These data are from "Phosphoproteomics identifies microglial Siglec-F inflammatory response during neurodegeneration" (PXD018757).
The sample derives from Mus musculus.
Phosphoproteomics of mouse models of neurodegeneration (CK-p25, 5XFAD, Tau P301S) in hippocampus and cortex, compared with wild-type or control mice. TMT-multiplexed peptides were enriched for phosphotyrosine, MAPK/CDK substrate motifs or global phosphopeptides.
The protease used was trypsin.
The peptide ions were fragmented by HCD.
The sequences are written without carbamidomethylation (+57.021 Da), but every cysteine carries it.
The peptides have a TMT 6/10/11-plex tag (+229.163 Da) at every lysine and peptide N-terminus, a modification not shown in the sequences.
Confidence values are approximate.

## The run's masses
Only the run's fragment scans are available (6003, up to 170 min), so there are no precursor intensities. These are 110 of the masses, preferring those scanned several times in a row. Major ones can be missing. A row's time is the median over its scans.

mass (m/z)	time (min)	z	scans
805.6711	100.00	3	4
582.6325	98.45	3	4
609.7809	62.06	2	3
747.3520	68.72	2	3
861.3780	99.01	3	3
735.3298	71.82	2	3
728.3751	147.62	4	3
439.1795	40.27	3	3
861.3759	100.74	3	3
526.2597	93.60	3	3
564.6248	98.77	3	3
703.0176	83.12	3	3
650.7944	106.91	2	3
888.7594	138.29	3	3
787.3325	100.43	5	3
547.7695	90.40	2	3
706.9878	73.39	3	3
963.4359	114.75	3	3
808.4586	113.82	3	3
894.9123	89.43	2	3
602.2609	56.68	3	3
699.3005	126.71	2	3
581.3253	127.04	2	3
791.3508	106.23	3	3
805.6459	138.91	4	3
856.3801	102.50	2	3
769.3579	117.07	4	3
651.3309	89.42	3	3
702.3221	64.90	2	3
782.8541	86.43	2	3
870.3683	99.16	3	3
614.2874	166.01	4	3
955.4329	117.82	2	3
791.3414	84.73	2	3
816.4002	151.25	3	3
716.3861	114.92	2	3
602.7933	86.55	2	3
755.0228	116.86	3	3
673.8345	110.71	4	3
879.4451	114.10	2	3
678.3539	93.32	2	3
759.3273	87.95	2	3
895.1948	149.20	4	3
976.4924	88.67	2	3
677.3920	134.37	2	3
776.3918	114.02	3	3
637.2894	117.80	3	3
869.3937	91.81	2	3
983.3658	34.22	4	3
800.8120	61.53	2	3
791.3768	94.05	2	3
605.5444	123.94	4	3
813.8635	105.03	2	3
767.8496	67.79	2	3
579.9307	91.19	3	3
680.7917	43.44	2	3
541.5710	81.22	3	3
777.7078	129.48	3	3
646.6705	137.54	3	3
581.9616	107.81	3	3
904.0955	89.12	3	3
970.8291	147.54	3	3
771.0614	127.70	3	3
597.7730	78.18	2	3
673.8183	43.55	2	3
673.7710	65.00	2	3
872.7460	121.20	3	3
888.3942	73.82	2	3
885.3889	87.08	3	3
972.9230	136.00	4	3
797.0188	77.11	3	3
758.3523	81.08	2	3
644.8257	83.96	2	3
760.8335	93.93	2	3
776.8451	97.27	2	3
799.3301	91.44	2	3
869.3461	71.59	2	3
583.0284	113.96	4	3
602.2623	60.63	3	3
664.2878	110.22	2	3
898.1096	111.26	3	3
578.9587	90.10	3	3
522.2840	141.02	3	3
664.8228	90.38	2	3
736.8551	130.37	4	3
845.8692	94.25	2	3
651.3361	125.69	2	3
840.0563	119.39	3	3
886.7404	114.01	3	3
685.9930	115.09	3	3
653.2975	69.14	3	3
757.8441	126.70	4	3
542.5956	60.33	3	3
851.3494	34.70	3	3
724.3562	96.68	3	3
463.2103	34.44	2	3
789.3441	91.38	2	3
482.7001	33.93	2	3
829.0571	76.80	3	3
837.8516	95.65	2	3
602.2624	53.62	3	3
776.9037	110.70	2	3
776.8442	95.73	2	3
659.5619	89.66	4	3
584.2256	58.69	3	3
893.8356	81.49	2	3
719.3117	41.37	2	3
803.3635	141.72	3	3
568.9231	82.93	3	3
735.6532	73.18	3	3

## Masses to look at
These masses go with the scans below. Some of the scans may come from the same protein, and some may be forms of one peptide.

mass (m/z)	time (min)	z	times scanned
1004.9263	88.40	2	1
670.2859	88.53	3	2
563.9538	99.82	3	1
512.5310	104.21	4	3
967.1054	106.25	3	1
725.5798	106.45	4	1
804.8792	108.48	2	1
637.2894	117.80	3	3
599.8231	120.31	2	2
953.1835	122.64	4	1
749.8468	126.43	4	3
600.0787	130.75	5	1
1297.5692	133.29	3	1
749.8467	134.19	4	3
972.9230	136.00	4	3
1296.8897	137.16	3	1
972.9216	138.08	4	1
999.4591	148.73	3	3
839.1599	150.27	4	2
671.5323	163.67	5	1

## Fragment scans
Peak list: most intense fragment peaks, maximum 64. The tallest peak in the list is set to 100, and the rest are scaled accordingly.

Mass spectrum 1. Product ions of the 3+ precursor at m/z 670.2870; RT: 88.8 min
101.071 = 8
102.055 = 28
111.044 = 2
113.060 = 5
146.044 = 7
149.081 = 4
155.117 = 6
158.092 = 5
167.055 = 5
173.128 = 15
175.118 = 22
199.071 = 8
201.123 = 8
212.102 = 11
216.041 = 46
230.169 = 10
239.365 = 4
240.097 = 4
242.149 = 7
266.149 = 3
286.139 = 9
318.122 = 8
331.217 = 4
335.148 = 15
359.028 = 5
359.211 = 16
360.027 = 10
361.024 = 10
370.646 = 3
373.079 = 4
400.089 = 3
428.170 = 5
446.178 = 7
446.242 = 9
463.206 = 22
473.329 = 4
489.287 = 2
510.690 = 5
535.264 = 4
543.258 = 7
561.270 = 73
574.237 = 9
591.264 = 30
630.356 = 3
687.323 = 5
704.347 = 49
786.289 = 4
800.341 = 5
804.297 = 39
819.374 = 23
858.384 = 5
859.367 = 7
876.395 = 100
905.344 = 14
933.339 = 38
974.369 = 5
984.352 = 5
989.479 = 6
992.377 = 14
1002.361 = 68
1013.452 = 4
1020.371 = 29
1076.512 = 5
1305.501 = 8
Putative IDs:
1. ESDY(+79.97)ESIGDLQQCR (confidence 99%)
Source protein: Phosphoprotein associated with glycosphingolipid-enriched microdomains 1 (Pag1, Q3U1F9)
Peak assignments: y7+ (876.40), b3+ (561.27), b6-H2O+ (1002.36), y5+ (704.35), imm Y(ph) (216.04), b4+ (804.30), b5+ (933.34), y4+ (591.26), b6+ (1020.37), imm E (102.06), y6+ (819.37), y3+ (463.21), y1+ (175.12), b1+ (359.21), y2+ (335.15), int. SI-CO (173.13), a6+ (992.38), a5+ (905.34), intact tag (230.17), int. IGD (286.14), b2+ (446.24), y4-NH3+ (574.24), int. SI (201.12), imm Q (101.07), b9+ (1305.50), y2-NH3+ (318.12), y7-NH3+ (859.37), y3-NH3+ (446.18), b3-H2O+ (543.26), int. LQ (242.15), y8+ (989.48), y9+ (1076.51), y5-NH3+ (687.32), y7-H2O+ (858.38), y1-NH3+ (158.09), b4-H2O+ (786.29), int. Y(+79.97)E (373.08), a1+ (331.22)

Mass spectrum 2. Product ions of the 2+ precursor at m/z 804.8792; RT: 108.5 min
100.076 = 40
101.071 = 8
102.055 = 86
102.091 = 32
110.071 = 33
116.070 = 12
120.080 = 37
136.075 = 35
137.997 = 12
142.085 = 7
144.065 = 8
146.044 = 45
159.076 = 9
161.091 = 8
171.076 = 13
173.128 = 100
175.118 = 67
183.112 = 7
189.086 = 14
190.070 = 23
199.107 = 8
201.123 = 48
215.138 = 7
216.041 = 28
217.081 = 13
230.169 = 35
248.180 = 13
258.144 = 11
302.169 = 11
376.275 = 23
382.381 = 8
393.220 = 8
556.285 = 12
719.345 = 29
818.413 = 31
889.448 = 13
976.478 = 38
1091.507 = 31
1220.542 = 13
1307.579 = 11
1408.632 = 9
Putative IDs: unassigned

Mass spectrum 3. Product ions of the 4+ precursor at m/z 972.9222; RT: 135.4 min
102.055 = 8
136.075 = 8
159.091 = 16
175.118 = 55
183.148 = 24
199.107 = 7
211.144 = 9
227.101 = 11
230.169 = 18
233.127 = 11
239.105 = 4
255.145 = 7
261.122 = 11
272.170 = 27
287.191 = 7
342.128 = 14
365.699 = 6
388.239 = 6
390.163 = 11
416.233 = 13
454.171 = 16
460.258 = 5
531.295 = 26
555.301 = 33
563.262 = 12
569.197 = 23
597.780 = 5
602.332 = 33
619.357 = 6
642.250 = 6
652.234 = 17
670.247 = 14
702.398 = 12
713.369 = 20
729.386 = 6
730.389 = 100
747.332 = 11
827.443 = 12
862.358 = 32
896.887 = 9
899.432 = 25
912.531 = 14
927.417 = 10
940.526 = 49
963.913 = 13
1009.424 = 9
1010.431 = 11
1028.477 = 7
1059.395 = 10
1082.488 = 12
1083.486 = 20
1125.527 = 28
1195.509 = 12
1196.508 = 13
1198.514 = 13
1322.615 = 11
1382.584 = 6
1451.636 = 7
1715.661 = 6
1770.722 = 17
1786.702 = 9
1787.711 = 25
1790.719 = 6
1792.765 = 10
Putative IDs:
1. ETAAQPLPLY(+79.97)DTPYEPEDEGAS(+79.97)PEGEGTPWPR (confidence 40%)
2. ETAAQPLPLYDT(+79.97)PYEPEDEGAS(+79.97)PEGEGTPWPR (confidence 30%)
3. ETAAQPLPLYDTPY(+79.97)EPEDEGAS(+79.97)PEGEGTPWPR (confidence 25%)
Localization is not certain.
Source protein: SH2 domain-containing adapter protein F (Shf, Q8CG80)
Peak assignments under the best match: b5+ (730.39), y1+ (175.12), b7+ (940.53), b4+ (602.33), y4+ (555.30), y10+ (1125.53), y2+ (272.17), b3+ (531.30), y8+ (899.43), int. PL-CO (183.15), int. PLY(+79.97)D (569.20), y6+ (713.37), intact tag (230.17), imm W (159.09), int. PLY(+79.97) (454.17), int. PLY(+79.97)DT (670.25), int. PED (342.13), a7+ (912.53), a5+ (702.40), b6+ (827.44), y10++ (563.26), int. PYE (390.16), int. PY (261.12), int. PY-CO (233.13), int. EP (227.10), y13-H3PO4+ (1322.62), y17-H3PO4+ (1792.77), y17-H3PO4++ (896.89), int. PL (211.14), imm E (102.06), imm Y (136.08), y2-NH3+ (255.15), y14-H3PO4+ (1451.64), int. TP (199.11), y9+ (1028.48), b2+ (460.26), y11-H3PO4++ (597.78)

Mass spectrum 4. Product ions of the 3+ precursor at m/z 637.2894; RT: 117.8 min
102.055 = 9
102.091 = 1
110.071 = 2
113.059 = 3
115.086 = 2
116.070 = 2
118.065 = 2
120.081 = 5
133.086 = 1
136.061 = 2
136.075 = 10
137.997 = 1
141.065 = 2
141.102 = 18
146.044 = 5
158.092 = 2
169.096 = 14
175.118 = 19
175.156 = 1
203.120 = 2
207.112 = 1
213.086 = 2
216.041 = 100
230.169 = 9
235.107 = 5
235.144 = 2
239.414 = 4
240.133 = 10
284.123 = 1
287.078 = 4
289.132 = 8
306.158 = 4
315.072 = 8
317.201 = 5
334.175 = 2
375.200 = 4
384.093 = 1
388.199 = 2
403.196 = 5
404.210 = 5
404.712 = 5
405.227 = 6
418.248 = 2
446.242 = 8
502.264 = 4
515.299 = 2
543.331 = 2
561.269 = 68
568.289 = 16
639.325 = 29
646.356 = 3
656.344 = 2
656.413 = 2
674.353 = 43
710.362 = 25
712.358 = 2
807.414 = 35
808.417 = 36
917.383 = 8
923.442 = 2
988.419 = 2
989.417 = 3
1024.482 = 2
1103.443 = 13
Putative IDs:
1. SEDIY(+79.97)ADPAAYVMR (confidence 99%)
Source protein: Pleckstrin homology domain-containing family A member 6 (Plekha6, Q7TQG1)
Peak assignments: imm Y(ph) (216.04), b3+ (561.27), b4+ (674.35), y7+ M+1 (808.42), y7+ (807.41), y5+ (639.33), y6+ (710.36), y1+ (175.12), int. PA-CO (141.10), y4+ (568.29), int. PA (169.10), b7+ (1103.44), imm Y (136.08), int. PAA (240.13), imm E (102.06), intact tag (230.17), int. Y(+79.97)A (315.07), b5+ (917.38), y2-NH3+ (289.13), b2+ (446.24), y3+ (405.23), int. PAAY (403.20), b1+ (317.20), int. AY (235.11), y7++ (404.21), int. Y(+79.97)A-CO (287.08), y2+ (306.16), int. PAAYV (502.26), a4+ (646.36), b4-H2O+ (656.34), int. AYV (334.18), b6+ (988.42), y3-NH3+ (388.20), y1-NH3+ (158.09), a2+ (418.25), int. DP (213.09), int. AY-CO (207.11), int. ADP (284.12)

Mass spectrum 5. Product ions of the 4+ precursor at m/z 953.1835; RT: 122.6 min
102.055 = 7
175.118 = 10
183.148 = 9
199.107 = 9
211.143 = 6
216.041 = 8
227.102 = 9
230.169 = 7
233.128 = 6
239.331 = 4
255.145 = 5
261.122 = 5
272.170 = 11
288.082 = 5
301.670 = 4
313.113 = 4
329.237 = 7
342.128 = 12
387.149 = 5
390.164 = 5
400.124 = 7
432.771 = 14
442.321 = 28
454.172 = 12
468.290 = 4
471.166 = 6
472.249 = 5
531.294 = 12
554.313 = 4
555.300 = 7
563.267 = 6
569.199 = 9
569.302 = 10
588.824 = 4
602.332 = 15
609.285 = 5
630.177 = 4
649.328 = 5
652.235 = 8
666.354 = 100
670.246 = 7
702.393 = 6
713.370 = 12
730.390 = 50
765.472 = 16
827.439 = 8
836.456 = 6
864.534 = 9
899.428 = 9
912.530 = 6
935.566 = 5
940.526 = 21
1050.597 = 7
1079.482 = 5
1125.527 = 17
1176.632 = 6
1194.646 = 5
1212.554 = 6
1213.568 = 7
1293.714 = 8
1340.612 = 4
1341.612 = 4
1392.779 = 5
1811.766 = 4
Putative IDs:
1. ETAAQPLPLY(+79.97)DTPYEPEDEGASPEGEGTPWPR as its M+1 isotope (confidence 45%)
2. ETAAQPLPLYDTPY(+79.97)EPEDEGASPEGEGTPWPR as its M+1 isotope (confidence 40%)
Localization is not certain.
Source protein: SH2 domain-containing adapter protein F (Shf, Q8CG80)
Peak assignments under the best match: b5+ (730.39), b7+ (940.53), y10+ (1125.53), b4+ (602.33), int. PED (342.13), b3+ (531.29), y6+ (713.37), int. PLY(+79.97) (454.17), y2+ (272.17), y1+ (175.12), int. PLY(+79.97)D (569.20), y8+ (899.43), imm Y(ph) (216.04), b6+ (827.44), int. PLY(+79.97)DT (670.25), y4+ (555.30), y11+ M+1 (1213.57), imm E (102.06), intact tag (230.17), a5+ (702.39), y11+ (1212.55), a7+ (912.53), y10++ (563.27), y2-NH3+ (255.15), int. PYE (390.16), y13+ M+1 (1341.61), y13+ (1340.61)

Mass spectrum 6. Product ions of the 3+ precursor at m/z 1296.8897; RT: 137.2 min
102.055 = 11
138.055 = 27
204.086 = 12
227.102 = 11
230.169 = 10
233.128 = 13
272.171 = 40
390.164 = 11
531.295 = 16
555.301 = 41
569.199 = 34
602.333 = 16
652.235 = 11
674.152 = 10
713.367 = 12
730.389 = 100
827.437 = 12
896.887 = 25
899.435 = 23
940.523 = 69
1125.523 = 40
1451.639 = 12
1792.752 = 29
Putative IDs:
1. ETAAQPLPLY(+79.97)DTPYEPEDEGAS(+79.97)PEGEGTPWPR (confidence 50%)
2. ETAAQPLPLYDT(+79.97)PYEPEDEGAS(+79.97)PEGEGTPWPR (confidence 30%)
3. ETAAQPLPLYDTPY(+79.97)EPEDEGAS(+79.97)PEGEGTPWPR (confidence 10%)
Localization is not certain.
Source protein: SH2 domain-containing adapter protein F (Shf, Q8CG80)
Peak assignments under the best match: b5+ (730.39), b7+ (940.52), y4+ (555.30), y2+ (272.17), y10+ (1125.52), int. PLY(+79.97)D (569.20), y17-H3PO4+ (1792.75), y17-H3PO4++ (896.89), y8+ (899.44), b3+ (531.30), b4+ (602.33), y14-H3PO4+ (1451.64), b6+ (827.44), y6+ (713.37), int. PYE (390.16), int. EP (227.10), imm E (102.06), intact tag (230.17)

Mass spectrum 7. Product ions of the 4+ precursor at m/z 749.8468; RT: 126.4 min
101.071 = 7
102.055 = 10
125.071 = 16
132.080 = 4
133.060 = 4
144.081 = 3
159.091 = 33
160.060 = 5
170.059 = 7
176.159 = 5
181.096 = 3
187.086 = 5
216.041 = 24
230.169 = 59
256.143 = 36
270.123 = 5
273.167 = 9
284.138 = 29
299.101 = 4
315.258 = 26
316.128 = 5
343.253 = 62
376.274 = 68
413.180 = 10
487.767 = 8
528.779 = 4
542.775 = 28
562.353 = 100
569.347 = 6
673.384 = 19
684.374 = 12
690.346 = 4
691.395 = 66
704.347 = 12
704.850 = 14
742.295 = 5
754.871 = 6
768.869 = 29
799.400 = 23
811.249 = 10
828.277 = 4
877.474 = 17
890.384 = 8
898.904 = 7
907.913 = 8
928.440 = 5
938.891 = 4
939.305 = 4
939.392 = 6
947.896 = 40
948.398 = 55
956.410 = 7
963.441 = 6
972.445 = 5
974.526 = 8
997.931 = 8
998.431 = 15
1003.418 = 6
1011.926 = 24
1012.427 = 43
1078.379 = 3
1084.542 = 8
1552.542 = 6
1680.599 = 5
Putative IDs:
1. LPEDDERPPEEY(+79.97)DQPWEWK (confidence 99%)
Source protein: SH2 domain-containing adapter protein F (Shf, Q8CG80)
Peak assignments: y2+ (562.35), y1+ (376.27), y3+ (691.40), b1+ (343.25), intact tag (230.17), y12-NH3++ (948.40), b14++ M+1 (1012.43), b13++ (947.90), int. PW-CO (256.14), imm W (159.09), int. PW (284.14), b11++ (768.87), b7++ (542.78), a1+ (315.26), b14++ (1011.93), imm Y(ph) (216.04), b5+ (799.40), y3-H2O+ (673.38), y4+ (877.47), b10++ M+1 (704.85), b4+ (684.37), b10++ (704.35), int. PPEEY(+79.97)D (811.25), int. PWE (413.18), imm E (102.06), y2-NH3++ (273.17), y5+ (974.53), b12++ (890.38), y5++ (487.77), b7+ (1084.54), imm Q (101.07), b13-NH3++ (939.39), b14-NH3++ (1003.42), b3+ (569.35), int. PEDDER (742.30), int. WE (316.13), b6+ (928.44), b13-H2O++ (938.89)

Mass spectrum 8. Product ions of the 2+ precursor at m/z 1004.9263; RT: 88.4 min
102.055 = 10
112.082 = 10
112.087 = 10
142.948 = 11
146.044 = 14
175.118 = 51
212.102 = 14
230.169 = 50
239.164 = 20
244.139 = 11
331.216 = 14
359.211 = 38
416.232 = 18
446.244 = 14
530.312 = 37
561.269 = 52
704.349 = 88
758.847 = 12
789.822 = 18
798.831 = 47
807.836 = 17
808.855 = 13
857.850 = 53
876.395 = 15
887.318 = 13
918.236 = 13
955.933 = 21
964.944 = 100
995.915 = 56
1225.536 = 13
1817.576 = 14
The same neutral mass as scan 1, in a different charge state and at about the same time. The peaks in common include scan 1's b1+, b2+, b3+, y1+, y5+ and y7+.
Putative IDs:
1. ESDY(+79.97)ESIGDLQQCR (confidence 75%)
2. ESDYES(+79.97)IGDLQQCR (confidence 15%)
Localization is not certain.
Source protein: Phosphoprotein associated with glycosphingolipid-enriched microdomains 1 (Pag1, Q3U1F9)
Peak assignments under the best match: y5+ (704.35), precursor-H2O++ (995.92), b3+ (561.27), y1+ (175.12), intact tag (230.17), b1+ (359.21), precursor-H3PO4++ (955.93), y7+ (876.40), b2+ (446.24), a1+ (331.22), imm E (102.06), imm R-NH3 (112.09)

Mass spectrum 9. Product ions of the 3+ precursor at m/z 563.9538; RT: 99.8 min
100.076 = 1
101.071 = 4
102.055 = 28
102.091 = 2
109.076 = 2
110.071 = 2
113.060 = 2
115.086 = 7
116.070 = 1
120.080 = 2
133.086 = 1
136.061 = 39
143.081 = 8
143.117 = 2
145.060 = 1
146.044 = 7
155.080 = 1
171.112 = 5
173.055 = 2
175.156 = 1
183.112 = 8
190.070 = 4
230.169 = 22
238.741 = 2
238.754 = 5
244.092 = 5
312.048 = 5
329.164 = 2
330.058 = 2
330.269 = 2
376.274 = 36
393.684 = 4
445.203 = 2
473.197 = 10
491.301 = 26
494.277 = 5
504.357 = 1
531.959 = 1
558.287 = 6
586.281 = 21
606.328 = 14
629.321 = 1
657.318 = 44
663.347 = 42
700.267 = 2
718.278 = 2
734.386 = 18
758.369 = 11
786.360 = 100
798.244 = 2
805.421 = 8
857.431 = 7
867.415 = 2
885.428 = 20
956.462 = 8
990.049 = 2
Putative IDs:
1. Y(+79.97)LAEVAAGDDK (confidence 99%)
Source protein: 14-3-3 protein zeta/delta (Ywhaz, P63101)
Peak assignments: b4+ (786.36), b3+ (657.32), y4+ (663.35), y1+ (376.27), imm E (102.06), y2+ (491.30), intact tag (230.17), b2+ (586.28), b5+ (885.43), y5+ (734.39), y3+ (606.33), a4+ (758.37), b1+ (473.20), y6+ (805.42), int. AA (143.08), b6+ (956.46), int. AA-CO (115.09), a5+ (857.43), int. VA (171.11), int. AGD (244.09), a1+ (445.20), int. GD (173.06), b5-H2O+ (867.42), int. VA-CO (143.12), a3+ (629.32), int. GD-CO (145.06)

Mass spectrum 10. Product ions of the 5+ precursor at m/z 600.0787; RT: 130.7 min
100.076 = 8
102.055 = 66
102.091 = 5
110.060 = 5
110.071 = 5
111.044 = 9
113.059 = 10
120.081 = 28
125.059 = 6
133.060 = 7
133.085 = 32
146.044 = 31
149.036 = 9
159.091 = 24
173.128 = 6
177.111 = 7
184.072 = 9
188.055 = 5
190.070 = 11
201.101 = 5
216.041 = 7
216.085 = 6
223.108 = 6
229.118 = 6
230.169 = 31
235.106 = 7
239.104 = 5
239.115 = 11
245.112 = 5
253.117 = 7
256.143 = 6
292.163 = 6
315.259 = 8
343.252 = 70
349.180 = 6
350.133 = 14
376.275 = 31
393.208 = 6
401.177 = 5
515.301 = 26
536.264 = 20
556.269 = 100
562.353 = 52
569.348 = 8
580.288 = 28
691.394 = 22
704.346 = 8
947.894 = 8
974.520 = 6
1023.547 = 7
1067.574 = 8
Same neutral mass as scan 7, in a different charge state, but 4 min later. Recurring here: scan 7's b1+, b3+, b10++, b13++, y1+, y2+, y3+ and y5+.
Putative IDs:
1. LPEDDERPPEEY(+79.97)DQPWEWK (confidence 90%)
Source protein: SH2 domain-containing adapter protein F (Shf, Q8CG80)
Peak assignments: b1+ (343.25), imm E (102.06), y2+ (562.35), y1+ (376.28), intact tag (230.17), imm W (159.09), y3+ (691.39), b10++ (704.35), b13++ (947.89), b3+ (569.35), a1+ (315.26), imm Y(ph) (216.04), y5+ (974.52), int. DER (401.18)

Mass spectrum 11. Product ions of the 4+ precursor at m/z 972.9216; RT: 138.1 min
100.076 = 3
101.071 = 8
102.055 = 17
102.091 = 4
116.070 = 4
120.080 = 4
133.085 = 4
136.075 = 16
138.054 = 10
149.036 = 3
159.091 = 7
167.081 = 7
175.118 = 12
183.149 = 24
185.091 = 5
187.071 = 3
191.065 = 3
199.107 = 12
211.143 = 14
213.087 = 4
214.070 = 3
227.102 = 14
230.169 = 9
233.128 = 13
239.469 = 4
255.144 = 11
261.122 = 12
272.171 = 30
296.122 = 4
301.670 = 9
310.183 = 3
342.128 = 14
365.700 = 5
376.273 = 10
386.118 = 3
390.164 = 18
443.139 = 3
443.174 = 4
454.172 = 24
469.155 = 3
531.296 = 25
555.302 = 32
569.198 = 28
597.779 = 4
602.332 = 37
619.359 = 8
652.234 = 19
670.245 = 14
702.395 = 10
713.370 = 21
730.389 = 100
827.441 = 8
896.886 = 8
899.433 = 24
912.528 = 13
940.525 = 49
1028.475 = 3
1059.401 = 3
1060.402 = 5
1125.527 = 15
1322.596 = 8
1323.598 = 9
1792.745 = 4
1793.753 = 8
Putative IDs:
1. ETAAQPLPLY(+79.97)DTPYEPEDEGAS(+79.97)PEGEGTPWPR (confidence 45%)
2. ETAAQPLPLYDT(+79.97)PYEPEDEGAS(+79.97)PEGEGTPWPR (confidence 25%)
3. ETAAQPLPLYDTPY(+79.97)EPEDEGAS(+79.97)PEGEGTPWPR (confidence 20%)
Localization is not certain.
Source protein: SH2 domain-containing adapter protein F (Shf, Q8CG80)
Peak assignments under the best match: b5+ (730.39), b7+ (940.53), b4+ (602.33), y4+ (555.30), y2+ (272.17), int. PLY(+79.97)D (569.20), b3+ (531.30), int. PL-CO (183.15), y8+ (899.43), int. PLY(+79.97) (454.17), y6+ (713.37), int. PYE (390.16), imm E (102.06), imm Y (136.08), y10+ (1125.53), int. EP (227.10), int. PL (211.14), int. PLY(+79.97)DT (670.25), int. PED (342.13), a7+ (912.53), int. PY-CO (233.13), int. PY (261.12), y1+ (175.12), int. TP (199.11), y2-NH3+ (255.14), a5+ (702.40), y13-H3PO4+ M+1 (1323.60), intact tag (230.17), y17-H3PO4++ (896.89), y13-H3PO4+ (1322.60), b6+ (827.44), imm Q (101.07), imm W (159.09), y11-H3PO4++ (597.78), int. EG (187.07), y9+ (1028.48)

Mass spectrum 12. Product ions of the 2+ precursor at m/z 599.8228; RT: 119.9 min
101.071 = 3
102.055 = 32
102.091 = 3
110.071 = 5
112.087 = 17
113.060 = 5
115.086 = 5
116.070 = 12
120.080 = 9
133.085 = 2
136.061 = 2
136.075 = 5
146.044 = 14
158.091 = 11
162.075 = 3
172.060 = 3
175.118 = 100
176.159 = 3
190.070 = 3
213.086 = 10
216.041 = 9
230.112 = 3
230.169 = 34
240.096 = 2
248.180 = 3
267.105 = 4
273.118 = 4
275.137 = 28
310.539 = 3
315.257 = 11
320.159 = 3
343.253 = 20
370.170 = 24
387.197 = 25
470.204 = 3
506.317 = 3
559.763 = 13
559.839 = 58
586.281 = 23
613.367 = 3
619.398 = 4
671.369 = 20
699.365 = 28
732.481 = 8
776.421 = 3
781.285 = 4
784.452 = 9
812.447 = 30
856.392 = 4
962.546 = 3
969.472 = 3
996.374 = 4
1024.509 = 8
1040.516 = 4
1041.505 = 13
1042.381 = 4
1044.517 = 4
Putative IDs:
1. IY(+79.97)LLPDR (confidence 99%)
Source protein: Synaptotagmin-3 (Syt3, O35681) (or a close relative)
Peak assignments: y1+ (175.12), intact tag (230.17), b4+ (812.45), b3+ (699.37), y3+ (387.20), y3-NH3+ (370.17), b2+ (586.28), b1+ (343.25), a3+ (671.37), imm R-NH3 (112.09), a1+ (315.26), y1-NH3+ (158.09), int. PD (213.09), a4+ (784.45), imm Y(ph) (216.04), imm Y (136.08), y6+ (856.39), y2-NH3+ (273.12), int. Y(+79.97)LL (470.20), y5+ (613.37)

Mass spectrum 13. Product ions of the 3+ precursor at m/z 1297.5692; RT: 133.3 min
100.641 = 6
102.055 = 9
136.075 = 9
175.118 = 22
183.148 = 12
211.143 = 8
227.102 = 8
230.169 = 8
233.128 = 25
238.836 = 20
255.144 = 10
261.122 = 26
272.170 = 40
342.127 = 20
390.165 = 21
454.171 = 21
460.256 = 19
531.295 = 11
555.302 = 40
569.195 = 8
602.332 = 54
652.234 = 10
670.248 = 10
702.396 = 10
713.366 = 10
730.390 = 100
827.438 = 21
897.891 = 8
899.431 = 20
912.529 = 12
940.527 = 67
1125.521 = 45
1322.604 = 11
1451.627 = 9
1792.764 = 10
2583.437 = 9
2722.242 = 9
Putative IDs:
1. ETAAQPLPLY(+79.97)DTPYEPEDEGAS(+79.97)PEGEGTPWPR as its M+2 isotope (confidence 45%)
2. ETAAQPLPLYDT(+79.97)PYEPEDEGAS(+79.97)PEGEGTPWPR as its M+2 isotope (confidence 25%)
3. ETAAQPLPLYDTPY(+79.97)EPEDEGAS(+79.97)PEGEGTPWPR as its M+2 isotope (confidence 20%)
Localization is not certain.
Source protein: SH2 domain-containing adapter protein F (Shf, Q8CG80)
Peak assignments under the best match: b5+ (730.39), b7+ (940.53), b4+ (602.33), y10+ (1125.52), y2+ (272.17), y4+ (555.30), int. PY (261.12), int. PY-CO (233.13), y1+ (175.12), b6+ (827.44), int. PYE (390.17), int. PLY(+79.97) (454.17), y8+ (899.43), int. PED (342.13), b2+ (460.26), int. PL-CO (183.15), a7+ (912.53), b3+ (531.30), y13-H3PO4+ (1322.60), y17-H3PO4+ (1792.76), y2-NH3+ (255.14), int. PLY(+79.97)DT (670.25), a5+ (702.40), y6+ (713.37), imm E (102.06), imm Y (136.08), intact tag (230.17), int. PLY(+79.97)D (569.20), int. PL (211.14), int. EP (227.10)

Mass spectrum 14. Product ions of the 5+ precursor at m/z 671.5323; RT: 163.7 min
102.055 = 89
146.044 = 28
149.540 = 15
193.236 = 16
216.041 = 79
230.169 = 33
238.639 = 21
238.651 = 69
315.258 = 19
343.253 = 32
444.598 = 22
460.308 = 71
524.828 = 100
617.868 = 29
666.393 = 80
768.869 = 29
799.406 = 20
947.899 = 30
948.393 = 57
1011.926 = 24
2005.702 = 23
Against scan 7, this peptide measures about 357.27 Da heavier. The peaks in common include that scan's b1+, b5+, b11++, b13++ and b14++. Shifted by that mass, divided by the ion's charge: scan 7's y5++ to 666.39 (y6++ here).
Putative IDs:
1. LPEDDERPPEEY(+79.97)DQPWEWKK (confidence 90%)
Source protein: SH2 domain-containing adapter protein F (Shf, Q8CG80)
Peak assignments: y4++ (524.83), imm E (102.06), y6++ (666.39), imm Y(ph) (216.04), y3++ (460.31), b13++ M+1 (948.39), intact tag (230.17), b1+ (343.25), b13++ (947.90), y5++ (617.87), b11++ (768.87), b14++ (1011.93), y6+++ (444.60), b5+ (799.41), a1+ (315.26)

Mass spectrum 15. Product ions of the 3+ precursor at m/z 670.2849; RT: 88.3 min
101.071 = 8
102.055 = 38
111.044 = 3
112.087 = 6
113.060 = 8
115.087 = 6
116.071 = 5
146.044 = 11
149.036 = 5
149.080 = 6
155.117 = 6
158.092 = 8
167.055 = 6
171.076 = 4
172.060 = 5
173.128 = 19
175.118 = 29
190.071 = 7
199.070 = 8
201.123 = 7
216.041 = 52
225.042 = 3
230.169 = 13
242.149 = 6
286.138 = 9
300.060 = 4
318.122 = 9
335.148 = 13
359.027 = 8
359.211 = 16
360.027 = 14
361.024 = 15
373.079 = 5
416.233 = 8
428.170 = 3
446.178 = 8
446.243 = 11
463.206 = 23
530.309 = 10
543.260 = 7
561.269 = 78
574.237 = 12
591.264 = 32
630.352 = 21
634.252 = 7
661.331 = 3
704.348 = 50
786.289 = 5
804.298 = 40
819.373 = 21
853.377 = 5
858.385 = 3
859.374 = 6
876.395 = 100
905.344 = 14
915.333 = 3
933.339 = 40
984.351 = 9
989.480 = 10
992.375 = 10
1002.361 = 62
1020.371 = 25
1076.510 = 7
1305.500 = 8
The same precursor as scan 1. The peaks in common include that scan's y2+, y3+, y4+, y5+, y6+, y7+, y8+ and y9+.
Putative IDs:
1. ESDY(+79.97)ESIGDLQQCR (confidence 99%)
Source protein: Phosphoprotein associated with glycosphingolipid-enriched microdomains 1 (Pag1, Q3U1F9)
Peak assignments: y7+ (876.40), b3+ (561.27), b6-H2O+ (1002.36), imm Y(ph) (216.04), y5+ (704.35), b5+ (933.34), b4+ (804.30), imm E (102.06), y4+ (591.26), y1+ (175.12), b6+ (1020.37), y3+ (463.21), y6+ (819.37), int. SI-CO (173.13), b1+ (359.21), a5+ (905.34), y2+ (335.15), intact tag (230.17), y4-NH3+ (574.24), b2+ (446.24), a6+ (992.38), y8+ (989.48), int. IGD (286.14), y2-NH3+ (318.12), y3-NH3+ (446.18), imm Q (101.07), y1-NH3+ (158.09), b9+ (1305.50), b3-H2O+ (543.26), y9+ (1076.51), int. SI (201.12), y7-NH3+ (859.37), imm R-NH3 (112.09), int. LQ (242.15), b4-H2O+ (786.29), int. Y(+79.97)E (373.08), y7-H2O+ (858.39), b5-H2O+ (915.33)

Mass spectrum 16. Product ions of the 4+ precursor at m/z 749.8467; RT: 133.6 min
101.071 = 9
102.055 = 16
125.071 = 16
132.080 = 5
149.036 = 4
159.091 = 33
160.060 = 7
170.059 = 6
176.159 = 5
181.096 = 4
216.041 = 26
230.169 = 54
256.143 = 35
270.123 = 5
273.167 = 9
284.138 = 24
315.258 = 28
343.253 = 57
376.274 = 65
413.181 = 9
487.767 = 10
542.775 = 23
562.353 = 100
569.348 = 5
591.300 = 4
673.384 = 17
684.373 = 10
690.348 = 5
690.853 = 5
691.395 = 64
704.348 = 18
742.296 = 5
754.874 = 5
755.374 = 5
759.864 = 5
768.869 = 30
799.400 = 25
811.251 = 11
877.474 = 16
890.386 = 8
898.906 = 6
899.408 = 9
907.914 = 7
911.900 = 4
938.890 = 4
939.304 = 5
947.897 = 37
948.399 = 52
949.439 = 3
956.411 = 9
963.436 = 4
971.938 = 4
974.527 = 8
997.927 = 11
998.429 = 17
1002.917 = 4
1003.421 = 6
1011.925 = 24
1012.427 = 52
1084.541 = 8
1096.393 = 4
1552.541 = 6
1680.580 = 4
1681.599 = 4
Same precursor as scan 7, but 7 min later. The peaks in common include scan 7's b13++, b14++, y1+, y2+, y3+, y4+, y5+ and y5++.
Putative IDs:
1. LPEDDERPPEEY(+79.97)DQPWEWK (confidence 99%)
Source protein: SH2 domain-containing adapter protein F (Shf, Q8CG80)
Peak assignments: y2+ (562.35), y1+ (376.27), y3+ (691.40), b1+ (343.25), intact tag (230.17), b14++ M+1 (1012.43), y12-NH3++ (948.40), b13++ (947.90), int. PW-CO (256.14), imm W (159.09), b11++ (768.87), a1+ (315.26), imm Y(ph) (216.04), b5+ (799.40), int. PW (284.14), b14++ (1011.93), b7++ (542.78), b10++ (704.35), y3-H2O+ (673.38), imm E (102.06), y4+ (877.47), int. PPEEY(+79.97)D (811.25), b4+ (684.37), y5++ (487.77), int. PWE (413.18), y2-NH3++ (273.17), imm Q (101.07), b7+ (1084.54), y5+ (974.53), b12++ (890.39), b14-NH3++ (1003.42), b11-H2O++ (759.86), b3+ (569.35), int. PEDDER (742.30), b14-H2O++ (1002.92), b8++ (591.30), b13-H2O++ (938.89)

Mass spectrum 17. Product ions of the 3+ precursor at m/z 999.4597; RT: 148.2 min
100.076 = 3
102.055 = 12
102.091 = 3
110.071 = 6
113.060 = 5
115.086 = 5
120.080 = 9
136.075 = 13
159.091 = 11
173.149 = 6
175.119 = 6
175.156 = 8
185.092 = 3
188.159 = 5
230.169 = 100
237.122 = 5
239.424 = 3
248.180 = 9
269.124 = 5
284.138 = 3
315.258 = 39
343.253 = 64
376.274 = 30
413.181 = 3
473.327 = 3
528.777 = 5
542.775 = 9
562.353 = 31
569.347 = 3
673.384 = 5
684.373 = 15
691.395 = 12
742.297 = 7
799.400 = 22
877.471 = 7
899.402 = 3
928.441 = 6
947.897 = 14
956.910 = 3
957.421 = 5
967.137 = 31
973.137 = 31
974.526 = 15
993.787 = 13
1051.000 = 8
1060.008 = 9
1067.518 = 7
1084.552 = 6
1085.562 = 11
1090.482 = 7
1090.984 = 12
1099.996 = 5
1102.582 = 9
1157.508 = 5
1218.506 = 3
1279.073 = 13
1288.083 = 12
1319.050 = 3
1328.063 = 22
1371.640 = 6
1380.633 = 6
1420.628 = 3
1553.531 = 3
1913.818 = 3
The same neutral mass as scan 10, at another charge, but 17 min later. The peaks in common include scan 10's b1+, b3+, b13++, y1+, y2+, y3+ and y5+.
Putative IDs:
1. LPEDDERPPEEY(+79.97)DQPWEWK (confidence 99%)
Source protein: SH2 domain-containing adapter protein F (Shf, Q8CG80)
Peak assignments: intact tag (230.17), b1+ (343.25), a1+ (315.26), y2+ (562.35), y1+ (376.27), b5+ (799.40), y5+ (974.53), b4+ (684.37), b13++ (947.90), imm Y (136.08), precursor-NH3+++ (993.79), imm E (102.06), y3+ (691.40), y14-NH3++ (1090.98), imm W (159.09), y6-NH3+ (1085.56), b7++ (542.78), y6+ (1102.58), y14-H2O++ (1090.48), b7-NH3+ (1067.52), y4+ (877.47), int. PEDDER (742.30), b7+ (1084.55), b6+ (928.44), y3-H2O+ (673.38), y12++ M+1 (957.42), int. PWE (413.18), int. PW (284.14), y18-NH3++ (1319.05), y12++ (956.91), b3+ (569.35)

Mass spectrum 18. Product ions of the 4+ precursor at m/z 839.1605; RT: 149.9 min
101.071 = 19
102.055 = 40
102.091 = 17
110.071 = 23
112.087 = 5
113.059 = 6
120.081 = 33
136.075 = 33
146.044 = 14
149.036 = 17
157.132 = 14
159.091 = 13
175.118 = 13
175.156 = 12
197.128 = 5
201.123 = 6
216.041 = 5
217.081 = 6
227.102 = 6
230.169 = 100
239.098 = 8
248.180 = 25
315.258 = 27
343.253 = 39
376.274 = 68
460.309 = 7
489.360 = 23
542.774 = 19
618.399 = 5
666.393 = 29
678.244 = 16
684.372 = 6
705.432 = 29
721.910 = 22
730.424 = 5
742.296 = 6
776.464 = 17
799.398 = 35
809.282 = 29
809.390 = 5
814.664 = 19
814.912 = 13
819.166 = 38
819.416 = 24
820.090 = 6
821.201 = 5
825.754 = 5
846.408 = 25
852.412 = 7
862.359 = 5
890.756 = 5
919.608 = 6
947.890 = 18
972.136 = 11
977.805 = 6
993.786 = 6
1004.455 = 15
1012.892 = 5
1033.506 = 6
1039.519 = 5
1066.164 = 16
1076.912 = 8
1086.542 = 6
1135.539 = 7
The same neutral mass as scan 14, at another charge, but 14 min earlier. The peaks in common include that scan's b1+, b5+, b13++, y3++ and y6++.
Putative IDs:
1. LPEDDERPPEEY(+79.97)DQPWEWKK (confidence 90%)
Source protein: SH2 domain-containing adapter protein F (Shf, Q8CG80)
Peak assignments: intact tag (230.17), y1+ (376.27), imm E (102.06), b1+ (343.25), b5+ (799.40), imm Y (136.08), y6++ (666.39), a1+ (315.26), y7-NH3++ (721.91), imm Q (101.07), precursor-H3PO4++++ (814.66), b7++ (542.77), b13++ (947.89), y19+++ (1004.46), imm W (159.09), precursor-H3PO4++++ M+1 (814.91), y15+++ (852.41), y3++ (460.31), y13++ (1135.54), b4+ (684.37), int. PEDDER (742.30), y3+ (919.61), y7++ (730.42), y16+++ (890.76), imm R-NH3 (112.09), imm Y(ph) (216.04)

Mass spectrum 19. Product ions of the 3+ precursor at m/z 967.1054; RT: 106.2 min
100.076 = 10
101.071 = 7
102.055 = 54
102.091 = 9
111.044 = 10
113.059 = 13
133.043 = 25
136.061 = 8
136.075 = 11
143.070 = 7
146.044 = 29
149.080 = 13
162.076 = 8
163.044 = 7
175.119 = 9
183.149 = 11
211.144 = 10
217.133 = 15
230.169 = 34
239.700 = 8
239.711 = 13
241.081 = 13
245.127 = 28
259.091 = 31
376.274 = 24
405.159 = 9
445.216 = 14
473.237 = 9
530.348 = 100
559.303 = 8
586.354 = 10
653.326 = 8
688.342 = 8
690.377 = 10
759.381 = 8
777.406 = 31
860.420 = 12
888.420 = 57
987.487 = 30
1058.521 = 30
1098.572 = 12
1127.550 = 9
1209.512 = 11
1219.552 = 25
Putative IDs:
1. NSQEAEVACPFIDSTY(+79.97)SCPGK as its M+1 isotope (confidence 75%)
2. NSQEAEVACPFIDS(+79.97)TYSCPGK as its M+1 isotope (confidence 15%)
3. NSQEAEVACPFIDST(+79.97)YSCPGK as its M+1 isotope (confidence 10%)
Localization is not certain.
Source protein: RanBP-type and C3HC4-type zinc finger-containing protein 1 (Rbck1, Q9WUB0)
Peak assignments under the best match: y3+ (530.35), b6+ (888.42), imm E (102.06), intact tag (230.17), y5+ (777.41), b7+ (987.49), b8+ (1058.52), imm C(cam) (133.04), y1+ (376.27), a6+ (860.42), imm Y (136.08), y4+ (690.38), int. PFID (473.24), int. CPF (405.16), b3+ (559.30), b4+ (688.34), b5+ (759.38), imm Q (101.07)

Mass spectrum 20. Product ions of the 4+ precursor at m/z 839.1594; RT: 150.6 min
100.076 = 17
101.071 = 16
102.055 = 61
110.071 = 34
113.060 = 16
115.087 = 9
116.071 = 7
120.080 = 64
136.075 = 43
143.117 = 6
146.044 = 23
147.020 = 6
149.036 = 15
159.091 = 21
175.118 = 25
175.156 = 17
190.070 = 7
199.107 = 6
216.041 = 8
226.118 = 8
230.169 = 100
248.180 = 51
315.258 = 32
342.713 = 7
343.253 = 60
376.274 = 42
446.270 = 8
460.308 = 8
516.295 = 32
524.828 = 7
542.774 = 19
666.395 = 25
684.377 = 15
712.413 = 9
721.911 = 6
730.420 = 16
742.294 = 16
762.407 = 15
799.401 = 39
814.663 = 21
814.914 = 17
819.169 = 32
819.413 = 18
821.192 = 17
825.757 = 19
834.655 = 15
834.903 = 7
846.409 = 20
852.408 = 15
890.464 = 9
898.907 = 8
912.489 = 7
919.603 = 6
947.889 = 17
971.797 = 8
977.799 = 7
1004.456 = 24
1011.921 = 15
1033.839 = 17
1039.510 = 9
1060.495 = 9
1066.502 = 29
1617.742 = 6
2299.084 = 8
The same precursor as scan 18. Recurring here: scan 18's b13++, y1+, y3+, y3++, y6++, y7++, y15+++ and y19+++.
Putative IDs:
1. LPEDDERPPEEY(+79.97)DQPWEWKK (confidence 90%)
Source protein: SH2 domain-containing adapter protein F (Shf, Q8CG80)
Peak assignments: intact tag (230.17), imm E (102.06), b1+ (343.25), imm Y (136.08), y1+ (376.27), b5+ (799.40), a1+ (315.26), y6++ (666.40), y19+++ (1004.46), imm W (159.09), precursor-H3PO4++++ (814.66), b7++ (542.77), b13++ (947.89), precursor-H3PO4++++ M+1 (814.91), imm Q (101.07), int. PEDDER (742.29), y7++ (730.42), b14++ (1011.92), precursor-H2O++++ (834.66), y15+++ (852.41), b4+ (684.38), y3++ (460.31), imm Y(ph) (216.04), y4++ (524.83), precursor-NH3++++ (834.90), y3+ (919.60), y7-NH3++ (721.91)

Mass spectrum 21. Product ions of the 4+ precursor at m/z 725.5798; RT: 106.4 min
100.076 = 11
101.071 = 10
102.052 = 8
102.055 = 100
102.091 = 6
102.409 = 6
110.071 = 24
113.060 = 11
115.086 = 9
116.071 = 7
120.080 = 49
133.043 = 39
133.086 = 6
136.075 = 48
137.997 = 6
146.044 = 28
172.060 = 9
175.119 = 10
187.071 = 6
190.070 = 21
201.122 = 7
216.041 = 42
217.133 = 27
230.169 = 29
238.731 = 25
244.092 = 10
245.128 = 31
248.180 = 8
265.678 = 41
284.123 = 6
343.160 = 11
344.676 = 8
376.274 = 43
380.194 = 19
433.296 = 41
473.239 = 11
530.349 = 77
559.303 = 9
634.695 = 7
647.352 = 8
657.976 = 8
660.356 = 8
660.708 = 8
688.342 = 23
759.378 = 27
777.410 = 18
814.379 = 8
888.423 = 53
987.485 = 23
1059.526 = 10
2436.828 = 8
Putative IDs:
1. NSQEAEVACPFIDSTY(+79.97)SCPGK as its M+1 isotope (confidence 75%)
2. NSQEAEVACPFIDST(+79.97)YSCPGK as its M+1 isotope (confidence 5%)
3. NSQEAEVACPFIDS(+79.97)TYSCPGK as its M+1 isotope (confidence 5%)
Localization is not certain.
Source protein: RanBP-type and C3HC4-type zinc finger-containing protein 1 (Rbck1, Q9WUB0)
Peak assignments under the best match: imm E (102.06), y3+ (530.35), b6+ (888.42), imm F (120.08), imm Y (136.08), y1+ (376.27), imm Y(ph) (216.04), y2+ (433.30), y3++ (265.68), imm C(cam) (133.04), int. PF (245.13), intact tag (230.17), b5+ (759.38), int. PF-CO (217.13), b7+ (987.49), b4+ (688.34), y5+ (777.41), int. PFID (473.24), imm Q (101.07), b3+ (559.30)

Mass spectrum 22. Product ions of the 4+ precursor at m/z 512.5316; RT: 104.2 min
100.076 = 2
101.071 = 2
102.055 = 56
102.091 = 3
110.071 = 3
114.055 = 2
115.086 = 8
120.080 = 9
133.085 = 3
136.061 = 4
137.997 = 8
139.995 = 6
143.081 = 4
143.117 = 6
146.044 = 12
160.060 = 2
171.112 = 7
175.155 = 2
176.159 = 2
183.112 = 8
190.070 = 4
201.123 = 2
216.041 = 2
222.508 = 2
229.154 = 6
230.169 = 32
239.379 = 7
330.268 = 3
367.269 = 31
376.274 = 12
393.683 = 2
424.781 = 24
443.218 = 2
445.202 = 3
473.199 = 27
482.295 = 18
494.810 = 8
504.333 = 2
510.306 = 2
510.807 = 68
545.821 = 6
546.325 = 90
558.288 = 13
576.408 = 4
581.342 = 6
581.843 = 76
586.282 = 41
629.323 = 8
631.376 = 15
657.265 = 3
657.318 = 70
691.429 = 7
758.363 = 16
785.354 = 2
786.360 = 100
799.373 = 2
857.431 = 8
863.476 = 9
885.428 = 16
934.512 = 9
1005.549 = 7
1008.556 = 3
Against scan 9, the neutral mass is about 357.26 Da heavier. Recurring here: scan 9's b1+, b2+, b3+, b4+, b5+ and y1+.
Putative IDs:
1. Y(+79.97)LAEVAAGDDKK (confidence 99%)
Source protein: 14-3-3 protein zeta/delta (Ywhaz, P63101)
Peak assignments: b4+ (786.36), y6++ (546.33), y7++ (581.84), b3+ (657.32), y5++ (510.81), imm E (102.06), b2+ (586.28), intact tag (230.17), y2++ (367.27), b1+ (473.20), y3++ (424.78), y4++ (482.30), a4+ (758.36), b5+ (885.43), y8++ (631.38), a2+ (558.29), y1+ (376.27), int. AA-CO (115.09), a3+ (629.32), a5+ (857.43), int. VA (171.11), int. VA-CO (143.12), int. AA (143.08), a1+ (445.20), imm Y(ph) (216.04)

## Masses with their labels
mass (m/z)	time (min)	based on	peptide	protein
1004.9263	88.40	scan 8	ESDY(+79.97)ESIGDLQQCR (site uncertain)	Pag1
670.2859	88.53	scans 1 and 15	ESDY(+79.97)ESIGDLQQCR	Pag1
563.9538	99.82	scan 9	Y(+79.97)LAEVAAGDDK	Ywhaz
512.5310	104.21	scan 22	Y(+79.97)LAEVAAGDDKK	Ywhaz
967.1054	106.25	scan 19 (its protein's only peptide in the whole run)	NSQEAEVACPFIDSTY(+79.97)SCPGK as its M+1 isotope (site uncertain)	Rbck1 (rests on one peptide)
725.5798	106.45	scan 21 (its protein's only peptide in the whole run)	NSQEAEVACPFIDSTY(+79.97)SCPGK as its M+1 isotope (site uncertain)	Rbck1 (rests on one peptide)
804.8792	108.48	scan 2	unlabelled	-
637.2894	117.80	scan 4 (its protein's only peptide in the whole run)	SEDIY(+79.97)ADPAAYVMR	Plekha6 (rests on one peptide)
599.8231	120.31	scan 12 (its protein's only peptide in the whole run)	IY(+79.97)LLPDR	Syt3 (or a close relative) (rests on one peptide)
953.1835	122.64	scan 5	ETAAQPLPLY(+79.97)DTPYEPEDEGASPEGEGTPWPR as its M+1 isotope (site uncertain)	Shf
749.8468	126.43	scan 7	LPEDDERPPEEY(+79.97)DQPWEWK	Shf
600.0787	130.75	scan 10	LPEDDERPPEEY(+79.97)DQPWEWK	Shf
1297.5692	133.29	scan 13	ETAAQPLPLY(+79.97)DTPYEPEDEGAS(+79.97)PEGEGTPWPR as its M+2 isotope (site uncertain)	Shf
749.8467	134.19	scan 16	LPEDDERPPEEY(+79.97)DQPWEWK	Shf
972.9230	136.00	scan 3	ETAAQPLPLY(+79.97)DTPYEPEDEGAS(+79.97)PEGEGTPWPR (site uncertain)	Shf
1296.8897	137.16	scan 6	ETAAQPLPLY(+79.97)DTPYEPEDEGAS(+79.97)PEGEGTPWPR (site uncertain)	Shf
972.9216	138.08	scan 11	ETAAQPLPLY(+79.97)DTPYEPEDEGAS(+79.97)PEGEGTPWPR (site uncertain)	Shf
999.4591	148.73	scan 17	LPEDDERPPEEY(+79.97)DQPWEWK	Shf
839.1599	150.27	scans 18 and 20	LPEDDERPPEEY(+79.97)DQPWEWKK	Shf
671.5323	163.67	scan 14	LPEDDERPPEEY(+79.97)DQPWEWKK	Shf

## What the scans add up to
- Scans 3, 5, 6, 7, 10, 11, 13, 14, 16, 17, 18 and 20: 3 peptides of SH2 domain-containing adapter protein F (Shf, Q8CG80). These scans cover residues 18-49 and 53-72 of its 238 residues.
- Scans 9 and 22: 2 peptides of 14-3-3 protein zeta/delta (Ywhaz, P63101). These scans cover residues 128-139 of its 245 residues.